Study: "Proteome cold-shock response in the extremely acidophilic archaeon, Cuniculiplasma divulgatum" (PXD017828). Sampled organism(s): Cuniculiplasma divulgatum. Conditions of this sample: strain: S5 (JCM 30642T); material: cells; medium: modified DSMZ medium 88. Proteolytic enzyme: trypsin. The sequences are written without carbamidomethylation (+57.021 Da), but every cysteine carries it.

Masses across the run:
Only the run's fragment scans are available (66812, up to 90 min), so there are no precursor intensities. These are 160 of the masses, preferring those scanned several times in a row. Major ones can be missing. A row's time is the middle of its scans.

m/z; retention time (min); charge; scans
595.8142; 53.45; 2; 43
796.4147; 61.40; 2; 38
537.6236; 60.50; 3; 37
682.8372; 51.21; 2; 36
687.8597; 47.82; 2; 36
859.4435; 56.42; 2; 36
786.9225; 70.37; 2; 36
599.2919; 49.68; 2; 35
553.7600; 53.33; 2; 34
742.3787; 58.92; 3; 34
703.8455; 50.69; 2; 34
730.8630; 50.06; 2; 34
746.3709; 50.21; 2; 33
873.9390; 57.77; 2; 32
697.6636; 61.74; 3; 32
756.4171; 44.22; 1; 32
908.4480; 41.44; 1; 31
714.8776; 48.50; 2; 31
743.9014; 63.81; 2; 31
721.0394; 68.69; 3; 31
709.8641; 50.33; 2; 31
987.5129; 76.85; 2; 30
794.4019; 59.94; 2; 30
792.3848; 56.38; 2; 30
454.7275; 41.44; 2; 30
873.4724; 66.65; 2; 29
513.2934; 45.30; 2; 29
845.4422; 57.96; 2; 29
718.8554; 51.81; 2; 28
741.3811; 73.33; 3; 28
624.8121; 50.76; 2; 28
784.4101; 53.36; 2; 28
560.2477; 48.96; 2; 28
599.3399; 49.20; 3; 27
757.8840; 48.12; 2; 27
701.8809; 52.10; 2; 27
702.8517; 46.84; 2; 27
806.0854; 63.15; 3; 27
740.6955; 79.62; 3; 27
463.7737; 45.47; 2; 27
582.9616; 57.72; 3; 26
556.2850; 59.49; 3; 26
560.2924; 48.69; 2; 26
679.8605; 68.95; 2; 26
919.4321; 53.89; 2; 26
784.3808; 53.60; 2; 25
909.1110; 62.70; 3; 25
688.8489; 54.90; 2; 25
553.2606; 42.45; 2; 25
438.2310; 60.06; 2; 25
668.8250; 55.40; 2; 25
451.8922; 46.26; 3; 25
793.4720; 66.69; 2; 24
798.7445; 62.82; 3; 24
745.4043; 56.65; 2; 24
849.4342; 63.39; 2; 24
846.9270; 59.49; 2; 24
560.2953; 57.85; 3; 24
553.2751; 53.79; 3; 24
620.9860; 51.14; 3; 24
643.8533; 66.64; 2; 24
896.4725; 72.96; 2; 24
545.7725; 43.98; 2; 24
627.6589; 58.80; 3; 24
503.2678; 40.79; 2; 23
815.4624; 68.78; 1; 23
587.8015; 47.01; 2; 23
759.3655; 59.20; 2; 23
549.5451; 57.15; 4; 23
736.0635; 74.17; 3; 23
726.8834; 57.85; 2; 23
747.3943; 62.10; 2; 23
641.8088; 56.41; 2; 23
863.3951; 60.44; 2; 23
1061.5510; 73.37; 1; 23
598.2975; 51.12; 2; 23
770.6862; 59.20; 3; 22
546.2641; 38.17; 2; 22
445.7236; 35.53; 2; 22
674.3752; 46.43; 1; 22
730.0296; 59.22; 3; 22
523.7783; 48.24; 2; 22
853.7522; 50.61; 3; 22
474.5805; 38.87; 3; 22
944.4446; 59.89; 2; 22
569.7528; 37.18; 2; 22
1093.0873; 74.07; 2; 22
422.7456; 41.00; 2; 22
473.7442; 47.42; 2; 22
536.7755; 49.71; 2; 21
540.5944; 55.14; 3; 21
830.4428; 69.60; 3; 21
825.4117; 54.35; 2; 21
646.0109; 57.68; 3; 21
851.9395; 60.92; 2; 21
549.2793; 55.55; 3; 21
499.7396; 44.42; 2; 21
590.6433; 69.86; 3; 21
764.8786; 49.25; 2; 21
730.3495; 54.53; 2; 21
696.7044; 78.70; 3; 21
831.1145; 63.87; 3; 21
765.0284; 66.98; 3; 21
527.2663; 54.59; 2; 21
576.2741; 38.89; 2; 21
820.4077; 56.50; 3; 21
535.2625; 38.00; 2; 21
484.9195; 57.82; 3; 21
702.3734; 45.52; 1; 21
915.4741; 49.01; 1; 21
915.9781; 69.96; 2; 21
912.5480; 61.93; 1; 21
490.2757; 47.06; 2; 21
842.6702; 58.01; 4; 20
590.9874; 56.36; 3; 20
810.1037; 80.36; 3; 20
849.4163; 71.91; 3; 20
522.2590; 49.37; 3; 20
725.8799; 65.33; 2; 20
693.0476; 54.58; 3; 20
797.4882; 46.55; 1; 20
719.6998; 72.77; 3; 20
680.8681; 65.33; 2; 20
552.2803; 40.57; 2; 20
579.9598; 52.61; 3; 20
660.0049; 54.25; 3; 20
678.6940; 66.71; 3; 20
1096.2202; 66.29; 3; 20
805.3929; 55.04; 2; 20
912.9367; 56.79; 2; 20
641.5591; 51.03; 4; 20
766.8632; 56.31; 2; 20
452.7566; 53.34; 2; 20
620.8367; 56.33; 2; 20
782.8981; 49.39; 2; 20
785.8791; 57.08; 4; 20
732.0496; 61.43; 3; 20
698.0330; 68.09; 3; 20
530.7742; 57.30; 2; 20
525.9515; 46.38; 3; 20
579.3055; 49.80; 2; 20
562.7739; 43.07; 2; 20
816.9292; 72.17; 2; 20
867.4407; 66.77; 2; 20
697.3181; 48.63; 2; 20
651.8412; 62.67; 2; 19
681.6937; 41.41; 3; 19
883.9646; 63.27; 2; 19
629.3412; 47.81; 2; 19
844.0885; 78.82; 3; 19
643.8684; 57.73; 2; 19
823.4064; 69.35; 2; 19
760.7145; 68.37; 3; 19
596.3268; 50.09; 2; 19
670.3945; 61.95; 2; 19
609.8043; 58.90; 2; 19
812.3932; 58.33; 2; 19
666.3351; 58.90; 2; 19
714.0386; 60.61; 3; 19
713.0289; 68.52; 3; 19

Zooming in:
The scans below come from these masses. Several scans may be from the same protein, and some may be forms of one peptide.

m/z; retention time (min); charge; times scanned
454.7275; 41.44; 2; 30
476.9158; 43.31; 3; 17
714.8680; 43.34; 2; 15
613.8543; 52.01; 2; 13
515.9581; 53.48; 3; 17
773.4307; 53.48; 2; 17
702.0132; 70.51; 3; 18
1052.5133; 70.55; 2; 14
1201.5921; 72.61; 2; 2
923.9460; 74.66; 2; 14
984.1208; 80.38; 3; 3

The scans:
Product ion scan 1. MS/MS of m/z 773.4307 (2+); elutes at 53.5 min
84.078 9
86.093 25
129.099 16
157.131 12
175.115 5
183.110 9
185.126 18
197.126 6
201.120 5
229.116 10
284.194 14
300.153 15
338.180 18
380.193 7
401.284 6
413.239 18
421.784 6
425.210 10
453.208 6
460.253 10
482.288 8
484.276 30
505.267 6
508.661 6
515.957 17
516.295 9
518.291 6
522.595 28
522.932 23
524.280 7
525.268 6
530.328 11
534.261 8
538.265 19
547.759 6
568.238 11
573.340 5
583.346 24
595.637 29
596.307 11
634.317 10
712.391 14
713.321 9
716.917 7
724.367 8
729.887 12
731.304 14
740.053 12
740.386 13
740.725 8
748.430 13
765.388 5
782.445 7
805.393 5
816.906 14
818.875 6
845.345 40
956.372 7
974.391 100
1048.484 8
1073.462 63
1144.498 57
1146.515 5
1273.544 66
Fragment assignments:
  338.180 y2
  425.210 y3
  524.280 y4
  724.367 y6
  516.295 y9-H2O++
Assignment: VDGKPVLIEAVSYR
Posterior probability: 90%

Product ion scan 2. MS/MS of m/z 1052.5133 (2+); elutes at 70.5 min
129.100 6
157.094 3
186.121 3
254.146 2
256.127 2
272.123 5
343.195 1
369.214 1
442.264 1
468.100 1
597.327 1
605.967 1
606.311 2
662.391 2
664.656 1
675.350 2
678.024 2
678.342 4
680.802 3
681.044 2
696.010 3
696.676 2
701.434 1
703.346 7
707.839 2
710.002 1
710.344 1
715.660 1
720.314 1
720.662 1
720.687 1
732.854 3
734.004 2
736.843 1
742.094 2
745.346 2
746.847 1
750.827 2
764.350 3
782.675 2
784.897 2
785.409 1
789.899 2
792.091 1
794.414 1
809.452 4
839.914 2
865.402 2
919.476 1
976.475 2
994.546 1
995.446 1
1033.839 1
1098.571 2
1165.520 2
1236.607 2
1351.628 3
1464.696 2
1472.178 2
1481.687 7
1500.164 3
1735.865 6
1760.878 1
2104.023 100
Fragment assignments:
  606.311 y5
  995.446 y9
  1236.607 y11
  1351.628 y12
  1464.696 y13
  732.854 y13++
  839.914 y15++
  1735.865 y16
  272.123 b3
  1481.687 b15-NH3
  129.100 a2
  2104.023 p
Assignment: GVDPGTIIDQIMGNSSDKEK
Posterior probability: 90%

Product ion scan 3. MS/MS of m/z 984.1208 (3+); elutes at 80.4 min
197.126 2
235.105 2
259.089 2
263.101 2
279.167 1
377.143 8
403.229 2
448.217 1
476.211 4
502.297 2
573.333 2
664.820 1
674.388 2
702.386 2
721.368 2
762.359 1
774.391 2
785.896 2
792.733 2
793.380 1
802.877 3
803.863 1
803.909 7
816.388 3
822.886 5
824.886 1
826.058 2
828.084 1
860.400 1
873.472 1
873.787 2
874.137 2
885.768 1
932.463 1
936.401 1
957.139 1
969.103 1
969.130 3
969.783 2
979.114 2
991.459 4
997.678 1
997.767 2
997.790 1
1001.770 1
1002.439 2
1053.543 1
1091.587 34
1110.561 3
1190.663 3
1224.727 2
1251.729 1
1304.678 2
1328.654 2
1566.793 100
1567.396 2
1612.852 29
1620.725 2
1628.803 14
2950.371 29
Fragment assignments:
  774.391 y6
  824.886 y13-H2O++
  2950.371 p
Assignment: IAPPAPDTMFQDVYENSNWIIDEER
Posterior probability: 60%

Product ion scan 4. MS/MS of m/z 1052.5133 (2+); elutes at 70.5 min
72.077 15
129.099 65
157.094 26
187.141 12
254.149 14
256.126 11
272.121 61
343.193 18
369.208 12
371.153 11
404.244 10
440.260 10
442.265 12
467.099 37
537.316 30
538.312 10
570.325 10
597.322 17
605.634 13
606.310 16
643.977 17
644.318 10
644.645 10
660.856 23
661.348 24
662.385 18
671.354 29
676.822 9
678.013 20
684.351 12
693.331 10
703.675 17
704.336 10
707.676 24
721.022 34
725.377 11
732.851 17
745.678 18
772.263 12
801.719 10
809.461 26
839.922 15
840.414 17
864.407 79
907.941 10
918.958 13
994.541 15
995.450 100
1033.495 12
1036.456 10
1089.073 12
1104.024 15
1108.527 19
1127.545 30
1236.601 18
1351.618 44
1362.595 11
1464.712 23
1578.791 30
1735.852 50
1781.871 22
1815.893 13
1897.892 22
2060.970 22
The same precursor as scan 2 and at about the same time. Recurring here: that scan's y5, y9, y11, y12, y13, y13++, y15++ and y16.
Fragment assignments:
  404.244 y3
  606.310 y5
  693.331 y6
  864.407 y8
  995.450 y9
  1108.527 y10
  1236.601 y11
  1351.618 y12
  1464.712 y13
  732.851 y13++
  839.922 y15++
  1735.852 y16
  272.121 b3
  1815.893 y17-NH3
  907.941 y17-H2O++
  597.322 internal PGTIID
Assignment: GVDPGTIIDQIMGNSSDKEK
Posterior probability: 99%

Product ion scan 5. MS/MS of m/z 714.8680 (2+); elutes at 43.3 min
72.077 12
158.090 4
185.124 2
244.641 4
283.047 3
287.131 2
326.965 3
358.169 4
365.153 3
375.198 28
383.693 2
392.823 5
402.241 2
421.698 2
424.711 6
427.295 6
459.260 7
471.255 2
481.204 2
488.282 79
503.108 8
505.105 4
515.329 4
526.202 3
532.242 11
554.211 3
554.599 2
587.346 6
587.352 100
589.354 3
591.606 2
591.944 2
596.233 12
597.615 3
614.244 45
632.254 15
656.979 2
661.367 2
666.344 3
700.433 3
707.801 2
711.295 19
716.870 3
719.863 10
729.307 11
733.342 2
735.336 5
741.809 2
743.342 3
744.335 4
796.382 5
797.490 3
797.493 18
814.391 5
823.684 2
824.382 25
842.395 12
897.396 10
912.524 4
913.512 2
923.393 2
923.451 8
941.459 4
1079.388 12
Fragment assignments:
  375.198 y3
  488.282 y4
  587.352 y5
  700.433 y6
  797.490 y7
  912.524 y8
  632.254 b6
  729.307 b7
  365.153 b7++
  842.395 b8
  421.698 b8++
  941.459 b9
  158.090 y1-NH3
  287.131 y2-NH3
  358.169 y3-NH3
  471.255 y4-NH3
  614.244 b6-H2O
  711.295 b7-H2O
  824.382 b8-H2O
  923.451 b9-H2O
  814.391 a8
Assignment: EGSDKDPIVIAER
Posterior probability: 99%

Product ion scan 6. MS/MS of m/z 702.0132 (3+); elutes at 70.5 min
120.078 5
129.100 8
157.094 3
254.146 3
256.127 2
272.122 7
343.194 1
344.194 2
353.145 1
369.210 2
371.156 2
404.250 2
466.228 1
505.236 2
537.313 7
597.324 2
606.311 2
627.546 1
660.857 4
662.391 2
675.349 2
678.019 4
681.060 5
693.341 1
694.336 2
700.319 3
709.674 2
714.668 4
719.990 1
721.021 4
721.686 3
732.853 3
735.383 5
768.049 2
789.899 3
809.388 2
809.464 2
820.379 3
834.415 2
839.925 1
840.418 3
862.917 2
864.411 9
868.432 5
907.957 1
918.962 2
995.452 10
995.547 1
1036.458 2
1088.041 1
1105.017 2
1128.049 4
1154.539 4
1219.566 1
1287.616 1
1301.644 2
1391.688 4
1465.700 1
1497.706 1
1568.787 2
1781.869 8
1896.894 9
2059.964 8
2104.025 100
The same neutral mass as scan 2, in a different charge state and at about the same time. Recurring here: that scan's b3, y5, y9, y13++ and y15++.
Fragment assignments:
  404.250 y3
  606.311 y5
  693.341 y6
  864.411 y8
  995.452 y9
  732.853 y13++
  839.925 y15++
  157.094 b2
  272.122 b3
  868.432 b9
  1219.566 y11-NH3
  907.957 y17-H2O++
  129.100 a2
  2104.025 p
Assignment: GVDPGTIIDQIMGNSSDKEK
Posterior probability: 99%

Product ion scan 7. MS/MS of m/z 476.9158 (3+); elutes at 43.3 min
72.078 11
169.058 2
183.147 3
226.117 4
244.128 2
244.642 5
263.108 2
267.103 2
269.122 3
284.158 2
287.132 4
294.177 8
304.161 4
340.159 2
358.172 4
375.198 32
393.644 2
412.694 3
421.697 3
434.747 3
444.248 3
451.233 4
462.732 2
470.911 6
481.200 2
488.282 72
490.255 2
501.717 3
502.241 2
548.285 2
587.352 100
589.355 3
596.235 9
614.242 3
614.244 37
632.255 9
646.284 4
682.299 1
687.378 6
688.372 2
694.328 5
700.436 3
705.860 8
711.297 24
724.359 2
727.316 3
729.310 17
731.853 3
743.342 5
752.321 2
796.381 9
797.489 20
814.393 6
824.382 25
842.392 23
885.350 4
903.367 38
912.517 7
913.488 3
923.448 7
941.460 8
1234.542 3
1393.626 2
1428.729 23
Same neutral mass as scan 5, in a different charge state and at about the same time. The peaks in common include scan 5's b8++, b9, y3, y4, y5, y6, y7 and y8.
Fragment assignments:
  304.161 y2
  375.198 y3
  488.282 y4
  244.642 y4++
  587.352 y5
  294.177 y5++
  700.436 y6
  797.489 y7
  912.517 y8
  632.255 b6
  729.310 b7
  842.392 b8
  421.697 b8++
  941.460 b9
  287.132 y2-NH3
  358.172 y3-NH3
  169.058 b2-H2O
  614.242 b6-H2O
  711.297 b7-H2O
  824.382 b8-H2O
  412.694 b8-H2O++
  923.448 b9-H2O
  814.393 a8
  470.911 p-H2O+++
  1428.729 p
  244.128 internal DK
Assignment: EGSDKDPIVIAER
Posterior probability: 99%

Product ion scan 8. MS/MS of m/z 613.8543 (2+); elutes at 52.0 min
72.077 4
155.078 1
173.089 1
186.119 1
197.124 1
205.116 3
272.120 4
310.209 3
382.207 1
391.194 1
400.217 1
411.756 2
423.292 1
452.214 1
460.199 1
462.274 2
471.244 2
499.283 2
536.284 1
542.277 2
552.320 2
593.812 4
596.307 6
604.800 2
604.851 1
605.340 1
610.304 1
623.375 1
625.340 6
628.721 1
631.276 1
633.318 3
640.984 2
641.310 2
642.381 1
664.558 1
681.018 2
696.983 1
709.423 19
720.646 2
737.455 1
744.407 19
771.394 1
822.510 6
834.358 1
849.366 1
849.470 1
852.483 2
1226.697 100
Fragment assignments:
  205.116 y2
  272.120 b3
  400.217 b4
  709.423 b7
  822.510 b8
  411.756 b8++
  382.207 b4-H2O
  552.320 b11-H2O++
  604.851 p-H2O++
  605.340 p-NH3++
  1226.697 p
Assignment: VDGKPVLIEAVS
Posterior probability: 65%

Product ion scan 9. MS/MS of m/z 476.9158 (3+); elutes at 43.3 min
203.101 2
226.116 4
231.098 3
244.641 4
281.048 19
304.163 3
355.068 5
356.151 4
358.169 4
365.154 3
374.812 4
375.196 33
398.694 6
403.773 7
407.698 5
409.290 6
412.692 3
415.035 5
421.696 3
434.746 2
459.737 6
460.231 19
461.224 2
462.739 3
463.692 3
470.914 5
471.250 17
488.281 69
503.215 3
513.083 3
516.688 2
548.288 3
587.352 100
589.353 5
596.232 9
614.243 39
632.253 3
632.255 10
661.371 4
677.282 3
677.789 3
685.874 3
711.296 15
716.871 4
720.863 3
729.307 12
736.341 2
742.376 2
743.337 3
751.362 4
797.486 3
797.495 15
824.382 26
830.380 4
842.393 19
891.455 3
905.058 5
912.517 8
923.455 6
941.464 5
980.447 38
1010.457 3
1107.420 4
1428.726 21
The same precursor as scan 7 and at about the same time. Recurring here: that scan's b9, y2, y3, y4, y4++, y5, y7 and y8.
Fragment assignments:
  304.163 y2
  375.196 y3
  488.281 y4
  244.641 y4++
  587.352 y5
  797.486 y7
  912.517 y8
  632.253 b6
  729.307 b7
  365.154 b7++
  842.393 b8
  421.696 b8++
  941.464 b9
  358.169 y3-NH3
  471.250 y4-NH3
  614.243 b6-H2O
  711.296 b7-H2O
  356.151 b7-H2O++
  824.382 b8-H2O
  412.692 b8-H2O++
  923.455 b9-H2O
  470.914 p-H2O+++
  1428.726 p
Assignment: EGSDKDPIVIAER
Posterior probability: 99%

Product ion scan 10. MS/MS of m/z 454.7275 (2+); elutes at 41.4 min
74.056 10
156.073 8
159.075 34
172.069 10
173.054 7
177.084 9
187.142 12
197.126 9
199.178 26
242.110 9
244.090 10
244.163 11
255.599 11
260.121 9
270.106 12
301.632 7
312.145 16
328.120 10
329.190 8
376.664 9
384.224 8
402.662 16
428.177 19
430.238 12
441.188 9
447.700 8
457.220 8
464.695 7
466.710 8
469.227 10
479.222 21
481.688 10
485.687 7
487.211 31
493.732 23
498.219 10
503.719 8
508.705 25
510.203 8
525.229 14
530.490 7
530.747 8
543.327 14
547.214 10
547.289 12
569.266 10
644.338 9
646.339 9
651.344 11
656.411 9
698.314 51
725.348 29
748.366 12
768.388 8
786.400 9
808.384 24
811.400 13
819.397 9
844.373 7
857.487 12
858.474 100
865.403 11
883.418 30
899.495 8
Fragment assignments:
  525.229 y5
  172.069 b2
  384.224 b4
  547.289 b5
  748.366 b7
  819.397 b8
Assignment: GNVIYNSAA
Posterior probability: 90%

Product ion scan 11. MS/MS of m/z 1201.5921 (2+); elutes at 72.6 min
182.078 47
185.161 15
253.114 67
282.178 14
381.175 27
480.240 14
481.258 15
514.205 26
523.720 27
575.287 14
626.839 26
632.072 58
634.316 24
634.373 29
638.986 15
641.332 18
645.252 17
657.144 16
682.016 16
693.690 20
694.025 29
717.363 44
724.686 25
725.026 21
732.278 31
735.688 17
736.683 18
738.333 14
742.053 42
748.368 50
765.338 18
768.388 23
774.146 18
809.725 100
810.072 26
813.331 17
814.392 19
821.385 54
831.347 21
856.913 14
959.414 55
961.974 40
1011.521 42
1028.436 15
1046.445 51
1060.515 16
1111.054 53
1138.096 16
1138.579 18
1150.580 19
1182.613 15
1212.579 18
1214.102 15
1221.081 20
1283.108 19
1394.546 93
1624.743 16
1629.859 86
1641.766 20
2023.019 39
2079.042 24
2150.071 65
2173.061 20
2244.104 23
Fragment assignments:
  182.078 y1
  253.114 y2
  381.175 y4
  480.240 y5
  514.205 b4
  645.252 b5
  732.278 b6
  831.347 b7
  959.414 b8
  1046.445 b9
  1641.766 b15
  821.385 b15++
  961.974 b18++
  1011.521 b19++
  2079.042 b20
  2150.071 b21
  1111.054 b22++
  813.331 b7-H2O
  1028.436 b9-H2O
  1624.743 b15-NH3
Assignment: DHNFMSVQSPVATNLPLAVGAAY
Posterior probability: 99%

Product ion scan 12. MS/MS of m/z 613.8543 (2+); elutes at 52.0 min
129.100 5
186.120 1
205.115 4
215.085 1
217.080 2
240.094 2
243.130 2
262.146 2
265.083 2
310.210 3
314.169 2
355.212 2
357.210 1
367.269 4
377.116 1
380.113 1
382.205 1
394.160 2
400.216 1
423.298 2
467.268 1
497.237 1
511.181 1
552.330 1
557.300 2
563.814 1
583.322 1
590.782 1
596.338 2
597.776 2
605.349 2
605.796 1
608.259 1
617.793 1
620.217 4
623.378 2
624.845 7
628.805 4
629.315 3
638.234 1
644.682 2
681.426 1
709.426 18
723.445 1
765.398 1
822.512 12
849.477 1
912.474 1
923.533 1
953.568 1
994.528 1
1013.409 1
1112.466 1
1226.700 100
Fragment assignments:
  205.115 y2
  400.216 b4
  596.338 b6
  709.426 b7
  355.212 b7++
  822.512 b8
  382.205 b4-H2O
  467.268 b9-H2O++
  552.330 b11-H2O++
  681.426 a7
  605.349 p-NH3++
  1226.700 p
Assignment: VDGKPVLIEAVS
Posterior probability: 65%

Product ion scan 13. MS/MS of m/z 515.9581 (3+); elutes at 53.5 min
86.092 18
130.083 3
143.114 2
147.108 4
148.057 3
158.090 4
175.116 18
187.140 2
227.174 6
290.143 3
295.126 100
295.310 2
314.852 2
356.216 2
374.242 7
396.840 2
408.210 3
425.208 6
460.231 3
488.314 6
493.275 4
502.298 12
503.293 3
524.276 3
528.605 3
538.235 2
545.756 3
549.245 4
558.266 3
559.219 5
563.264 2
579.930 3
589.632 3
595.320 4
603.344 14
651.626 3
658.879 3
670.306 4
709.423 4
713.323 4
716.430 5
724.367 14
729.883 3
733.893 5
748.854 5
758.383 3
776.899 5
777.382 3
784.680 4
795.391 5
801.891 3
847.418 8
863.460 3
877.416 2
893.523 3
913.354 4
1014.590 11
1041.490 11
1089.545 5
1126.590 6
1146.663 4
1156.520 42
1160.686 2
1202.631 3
The same neutral mass as scan 1, at another charge and at about the same time. Recurring here: that scan's y3, y4 and y6.
Fragment assignments:
  175.116 y1
  425.208 y3
  524.276 y4
  595.320 y5
  724.367 y6
  1146.663 y10
  709.423 b7
  158.090 y1-NH3
  503.293 b10-NH3++
Assignment: VDGKPVLIEAVSYR
Posterior probability: 90%

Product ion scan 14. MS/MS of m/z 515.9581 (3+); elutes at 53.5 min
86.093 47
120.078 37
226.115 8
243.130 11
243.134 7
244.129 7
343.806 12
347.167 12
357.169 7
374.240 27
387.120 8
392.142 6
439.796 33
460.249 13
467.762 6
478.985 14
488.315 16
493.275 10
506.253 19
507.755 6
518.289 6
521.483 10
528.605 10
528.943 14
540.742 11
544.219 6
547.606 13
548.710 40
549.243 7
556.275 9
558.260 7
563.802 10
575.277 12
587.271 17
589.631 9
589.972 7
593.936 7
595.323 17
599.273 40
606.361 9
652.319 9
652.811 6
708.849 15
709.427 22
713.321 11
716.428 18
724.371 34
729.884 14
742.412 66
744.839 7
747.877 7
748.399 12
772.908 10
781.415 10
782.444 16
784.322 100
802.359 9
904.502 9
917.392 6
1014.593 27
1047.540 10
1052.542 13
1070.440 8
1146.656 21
The same precursor as scan 13 and at about the same time. Recurring here: that scan's b7, y5, y6 and y10.
Fragment assignments:
  595.323 y5
  724.371 y6
  1146.656 y10
  709.427 b7
  467.762 b9-NH3++
  244.129 a3
Assignment: VDGKPVLIEAVSYR
Posterior probability: 90%

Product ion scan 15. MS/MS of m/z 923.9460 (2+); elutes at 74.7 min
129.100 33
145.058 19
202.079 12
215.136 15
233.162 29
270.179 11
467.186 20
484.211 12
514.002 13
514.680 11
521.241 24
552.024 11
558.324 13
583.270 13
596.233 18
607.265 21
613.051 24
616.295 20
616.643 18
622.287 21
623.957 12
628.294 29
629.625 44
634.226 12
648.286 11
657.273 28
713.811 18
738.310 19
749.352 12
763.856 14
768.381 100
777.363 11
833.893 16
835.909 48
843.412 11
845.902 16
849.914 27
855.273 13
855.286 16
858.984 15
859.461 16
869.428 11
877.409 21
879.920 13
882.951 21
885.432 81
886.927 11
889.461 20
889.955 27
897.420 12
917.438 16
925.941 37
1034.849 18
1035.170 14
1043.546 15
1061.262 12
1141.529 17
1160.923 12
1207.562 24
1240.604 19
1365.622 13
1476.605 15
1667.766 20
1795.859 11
Relative to scan 4, this peptide measures about 257.13 Da lighter. Moved by the same mass: that scan's y8 to 607.265 (y6 here), y9 to 738.310 (y7 here), y13 to 1207.562 (y11 here).
Fragment assignments:
  607.265 y6
  738.310 y7
  1207.562 y11
  845.902 y16++
  886.927 y17-NH3++
Assignment: GVDPGTIIDQIMGNSSDK
Posterior probability: 60%

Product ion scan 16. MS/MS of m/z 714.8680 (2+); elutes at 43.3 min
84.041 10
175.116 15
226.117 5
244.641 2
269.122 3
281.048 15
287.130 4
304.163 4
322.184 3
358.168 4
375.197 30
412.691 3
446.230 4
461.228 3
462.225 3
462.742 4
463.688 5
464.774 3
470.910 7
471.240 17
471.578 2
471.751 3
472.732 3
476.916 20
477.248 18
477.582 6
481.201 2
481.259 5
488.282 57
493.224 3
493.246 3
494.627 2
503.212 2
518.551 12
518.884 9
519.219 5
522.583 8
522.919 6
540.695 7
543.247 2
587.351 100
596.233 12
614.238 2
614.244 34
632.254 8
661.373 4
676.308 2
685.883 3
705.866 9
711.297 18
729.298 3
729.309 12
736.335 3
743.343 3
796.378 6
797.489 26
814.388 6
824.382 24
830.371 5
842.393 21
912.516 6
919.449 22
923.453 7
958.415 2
Same precursor as scan 5 and at about the same time. The peaks in common include that scan's b6, b7, b8, y3, y4, y5, y7 and y8.
Fragment assignments:
  175.116 y1
  304.163 y2
  375.197 y3
  488.282 y4
  587.351 y5
  797.489 y7
  912.516 y8
  632.254 b6
  729.309 b7
  842.393 b8
  471.240 b9++
  287.130 y2-NH3
  358.168 y3-NH3
  614.244 b6-H2O
  711.297 b7-H2O
  824.382 b8-H2O
  412.691 b8-H2O++
  923.453 b9-H2O
  462.225 b9-H2O++
  705.866 p-H2O++
Assignment: EGSDKDPIVIAER
Posterior probability: 99%

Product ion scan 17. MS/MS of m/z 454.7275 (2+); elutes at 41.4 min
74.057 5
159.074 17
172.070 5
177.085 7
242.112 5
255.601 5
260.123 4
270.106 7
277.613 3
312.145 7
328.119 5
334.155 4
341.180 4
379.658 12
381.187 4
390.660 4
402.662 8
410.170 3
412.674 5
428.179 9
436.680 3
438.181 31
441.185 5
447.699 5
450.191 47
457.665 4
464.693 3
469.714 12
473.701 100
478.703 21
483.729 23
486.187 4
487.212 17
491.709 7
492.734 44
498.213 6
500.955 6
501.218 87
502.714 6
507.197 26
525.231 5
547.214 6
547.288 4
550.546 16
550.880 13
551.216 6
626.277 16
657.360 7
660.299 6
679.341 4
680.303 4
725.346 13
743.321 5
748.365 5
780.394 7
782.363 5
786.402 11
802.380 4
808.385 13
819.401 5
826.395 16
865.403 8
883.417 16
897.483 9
The same precursor as scan 10 and at about the same time. Shared peaks include that scan's b2, b5, b7, b8 and y5.
Fragment assignments:
  525.231 y5
  172.070 b2
  547.288 b5
  748.365 b7
  819.401 b8
  802.380 b8-NH3
Assignment: GNVIYNSAA
Posterior probability: 90%

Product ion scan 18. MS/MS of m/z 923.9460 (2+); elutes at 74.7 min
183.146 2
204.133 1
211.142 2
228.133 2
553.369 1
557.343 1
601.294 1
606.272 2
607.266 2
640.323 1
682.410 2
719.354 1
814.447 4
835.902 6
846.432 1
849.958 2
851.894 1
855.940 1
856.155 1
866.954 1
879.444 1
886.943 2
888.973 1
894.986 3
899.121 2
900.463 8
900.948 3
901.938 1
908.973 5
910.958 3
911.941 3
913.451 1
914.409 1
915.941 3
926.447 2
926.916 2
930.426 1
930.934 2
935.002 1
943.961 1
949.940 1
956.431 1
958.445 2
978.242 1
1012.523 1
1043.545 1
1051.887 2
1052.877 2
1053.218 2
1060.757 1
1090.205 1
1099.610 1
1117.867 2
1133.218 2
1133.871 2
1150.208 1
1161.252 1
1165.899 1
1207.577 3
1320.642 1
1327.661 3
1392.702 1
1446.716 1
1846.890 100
Fragment assignments:
  607.266 y6
  1207.577 y11
  1320.642 y12
  640.323 b7
  1846.890 p
Assignment: GVDPGTIIDQIMGNSSDK
Posterior probability: 60%

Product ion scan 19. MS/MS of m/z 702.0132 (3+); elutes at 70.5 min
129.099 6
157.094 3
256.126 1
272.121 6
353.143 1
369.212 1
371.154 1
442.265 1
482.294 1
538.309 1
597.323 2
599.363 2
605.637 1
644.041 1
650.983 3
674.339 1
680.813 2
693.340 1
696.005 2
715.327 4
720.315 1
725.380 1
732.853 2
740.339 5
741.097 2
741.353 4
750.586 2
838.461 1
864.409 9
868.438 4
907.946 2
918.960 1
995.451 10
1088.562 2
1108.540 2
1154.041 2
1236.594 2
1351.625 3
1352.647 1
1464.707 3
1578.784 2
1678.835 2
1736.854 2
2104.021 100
The same precursor as scan 6 and at about the same time. The peaks in common include scan 6's b3, b9, y6, y8, y9 and y13++.
Fragment assignments:
  693.340 y6
  864.409 y8
  995.451 y9
  1108.540 y10
  1236.594 y11
  1351.625 y12
  1464.707 y13
  732.853 y13++
  1678.835 y15
  272.121 b3
  868.438 b9
  907.946 y17-H2O++
  696.005 p-H2O+++
  2104.021 p
  369.212 internal PGTI
  371.154 internal DPGT
  597.323 internal PGTIID
Assignment: GVDPGTIIDQIMGNSSDKEK
Posterior probability: 90%

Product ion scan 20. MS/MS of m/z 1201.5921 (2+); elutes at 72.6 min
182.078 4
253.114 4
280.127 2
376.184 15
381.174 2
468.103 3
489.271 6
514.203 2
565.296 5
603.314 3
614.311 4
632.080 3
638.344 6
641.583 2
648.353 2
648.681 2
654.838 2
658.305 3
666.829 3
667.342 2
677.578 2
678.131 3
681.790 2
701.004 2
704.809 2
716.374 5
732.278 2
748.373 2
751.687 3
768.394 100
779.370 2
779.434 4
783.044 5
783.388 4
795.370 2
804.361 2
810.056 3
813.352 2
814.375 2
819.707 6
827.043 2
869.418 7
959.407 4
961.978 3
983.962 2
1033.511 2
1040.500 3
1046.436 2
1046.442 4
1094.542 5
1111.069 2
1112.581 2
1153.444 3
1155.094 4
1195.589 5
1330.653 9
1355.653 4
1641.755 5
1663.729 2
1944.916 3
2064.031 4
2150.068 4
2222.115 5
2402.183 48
The same precursor as scan 11 and at about the same time. The peaks in common include that scan's b8, b9, b15, b18++, b21, b22++, y2 and y4.
Fragment assignments:
  253.114 y2
  381.174 y4
  514.203 b4
  732.278 b6
  959.407 b8
  1046.436 b9
  1641.755 b15
  961.978 b18++
  2150.068 b21
  1111.069 b22++
  2402.183 p
Assignment: DHNFMSVQSPVATNLPLAVGAAY
Posterior probability: 90%

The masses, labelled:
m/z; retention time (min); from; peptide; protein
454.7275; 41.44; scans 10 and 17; GNVIYNSAA; Flagellin-like protein (A0A1N5V6P0)
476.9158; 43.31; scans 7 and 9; EGSDKDPIVIAER; 2-oxoacid dehydrogenase multienzyme complex, 2-oxoacid decarboxylase (E1) component subunit alpha (A0A1N5SJM4)
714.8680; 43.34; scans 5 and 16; EGSDKDPIVIAER; 2-oxoacid dehydrogenase multienzyme complex, 2-oxoacid decarboxylase (E1) component subunit alpha (A0A1N5SJM4)
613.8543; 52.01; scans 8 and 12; VDGKPVLIEAVS (uncertain); 2-oxoacid dehydrogenase multienzyme complex, 2-oxoacid decarboxylase (E1) component subunit alpha (A0A1N5SJM4), if the peptide is right
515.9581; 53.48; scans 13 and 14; VDGKPVLIEAVSYR; 2-oxoacid dehydrogenase multienzyme complex, 2-oxoacid decarboxylase (E1) component subunit alpha (A0A1N5SJM4)
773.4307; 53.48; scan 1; VDGKPVLIEAVSYR; 2-oxoacid dehydrogenase multienzyme complex, 2-oxoacid decarboxylase (E1) component subunit alpha (A0A1N5SJM4)
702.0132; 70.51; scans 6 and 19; GVDPGTIIDQIMGNSSDKEK; 2-oxoacid dehydrogenase multienzyme complex, 2-oxoacid decarboxylase (E1) component subunit alpha (A0A1N5SJM4)
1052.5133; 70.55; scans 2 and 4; GVDPGTIIDQIMGNSSDKEK; 2-oxoacid dehydrogenase multienzyme complex, 2-oxoacid decarboxylase (E1) component subunit alpha (A0A1N5SJM4)
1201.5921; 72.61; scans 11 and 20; DHNFMSVQSPVATNLPLAVGAAY; 2-oxoacid dehydrogenase multienzyme complex, 2-oxoacid decarboxylase (E1) component subunit alpha (A0A1N5SJM4)
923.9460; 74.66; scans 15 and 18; GVDPGTIIDQIMGNSSDK (uncertain); 2-oxoacid dehydrogenase multienzyme complex, 2-oxoacid decarboxylase (E1) component subunit alpha (A0A1N5SJM4), if the peptide is right
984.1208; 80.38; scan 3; IAPPAPDTMFQDVYENSNWIIDEER (uncertain); 2-oxoacid dehydrogenase multienzyme complex, 2-oxoacid decarboxylase (E1) component subunit alpha (A0A1N5SJM4), if the peptide is right

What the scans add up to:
- Scans 1, 2, 4, 5, 6, 7, 9, 11, 13, 14, 16, 19 and 20: 4 peptides of 2-oxoacid dehydrogenase multienzyme complex, 2-oxoacid decarboxylase (E1) component subunit alpha (CSP5_0256, A0A1N5SJM4). These scans cover residues 73-92, 104-126, 223-236 and 256-268 of its 330 residues. Scans 3, 8, 12, 15 and 18 may belong here too.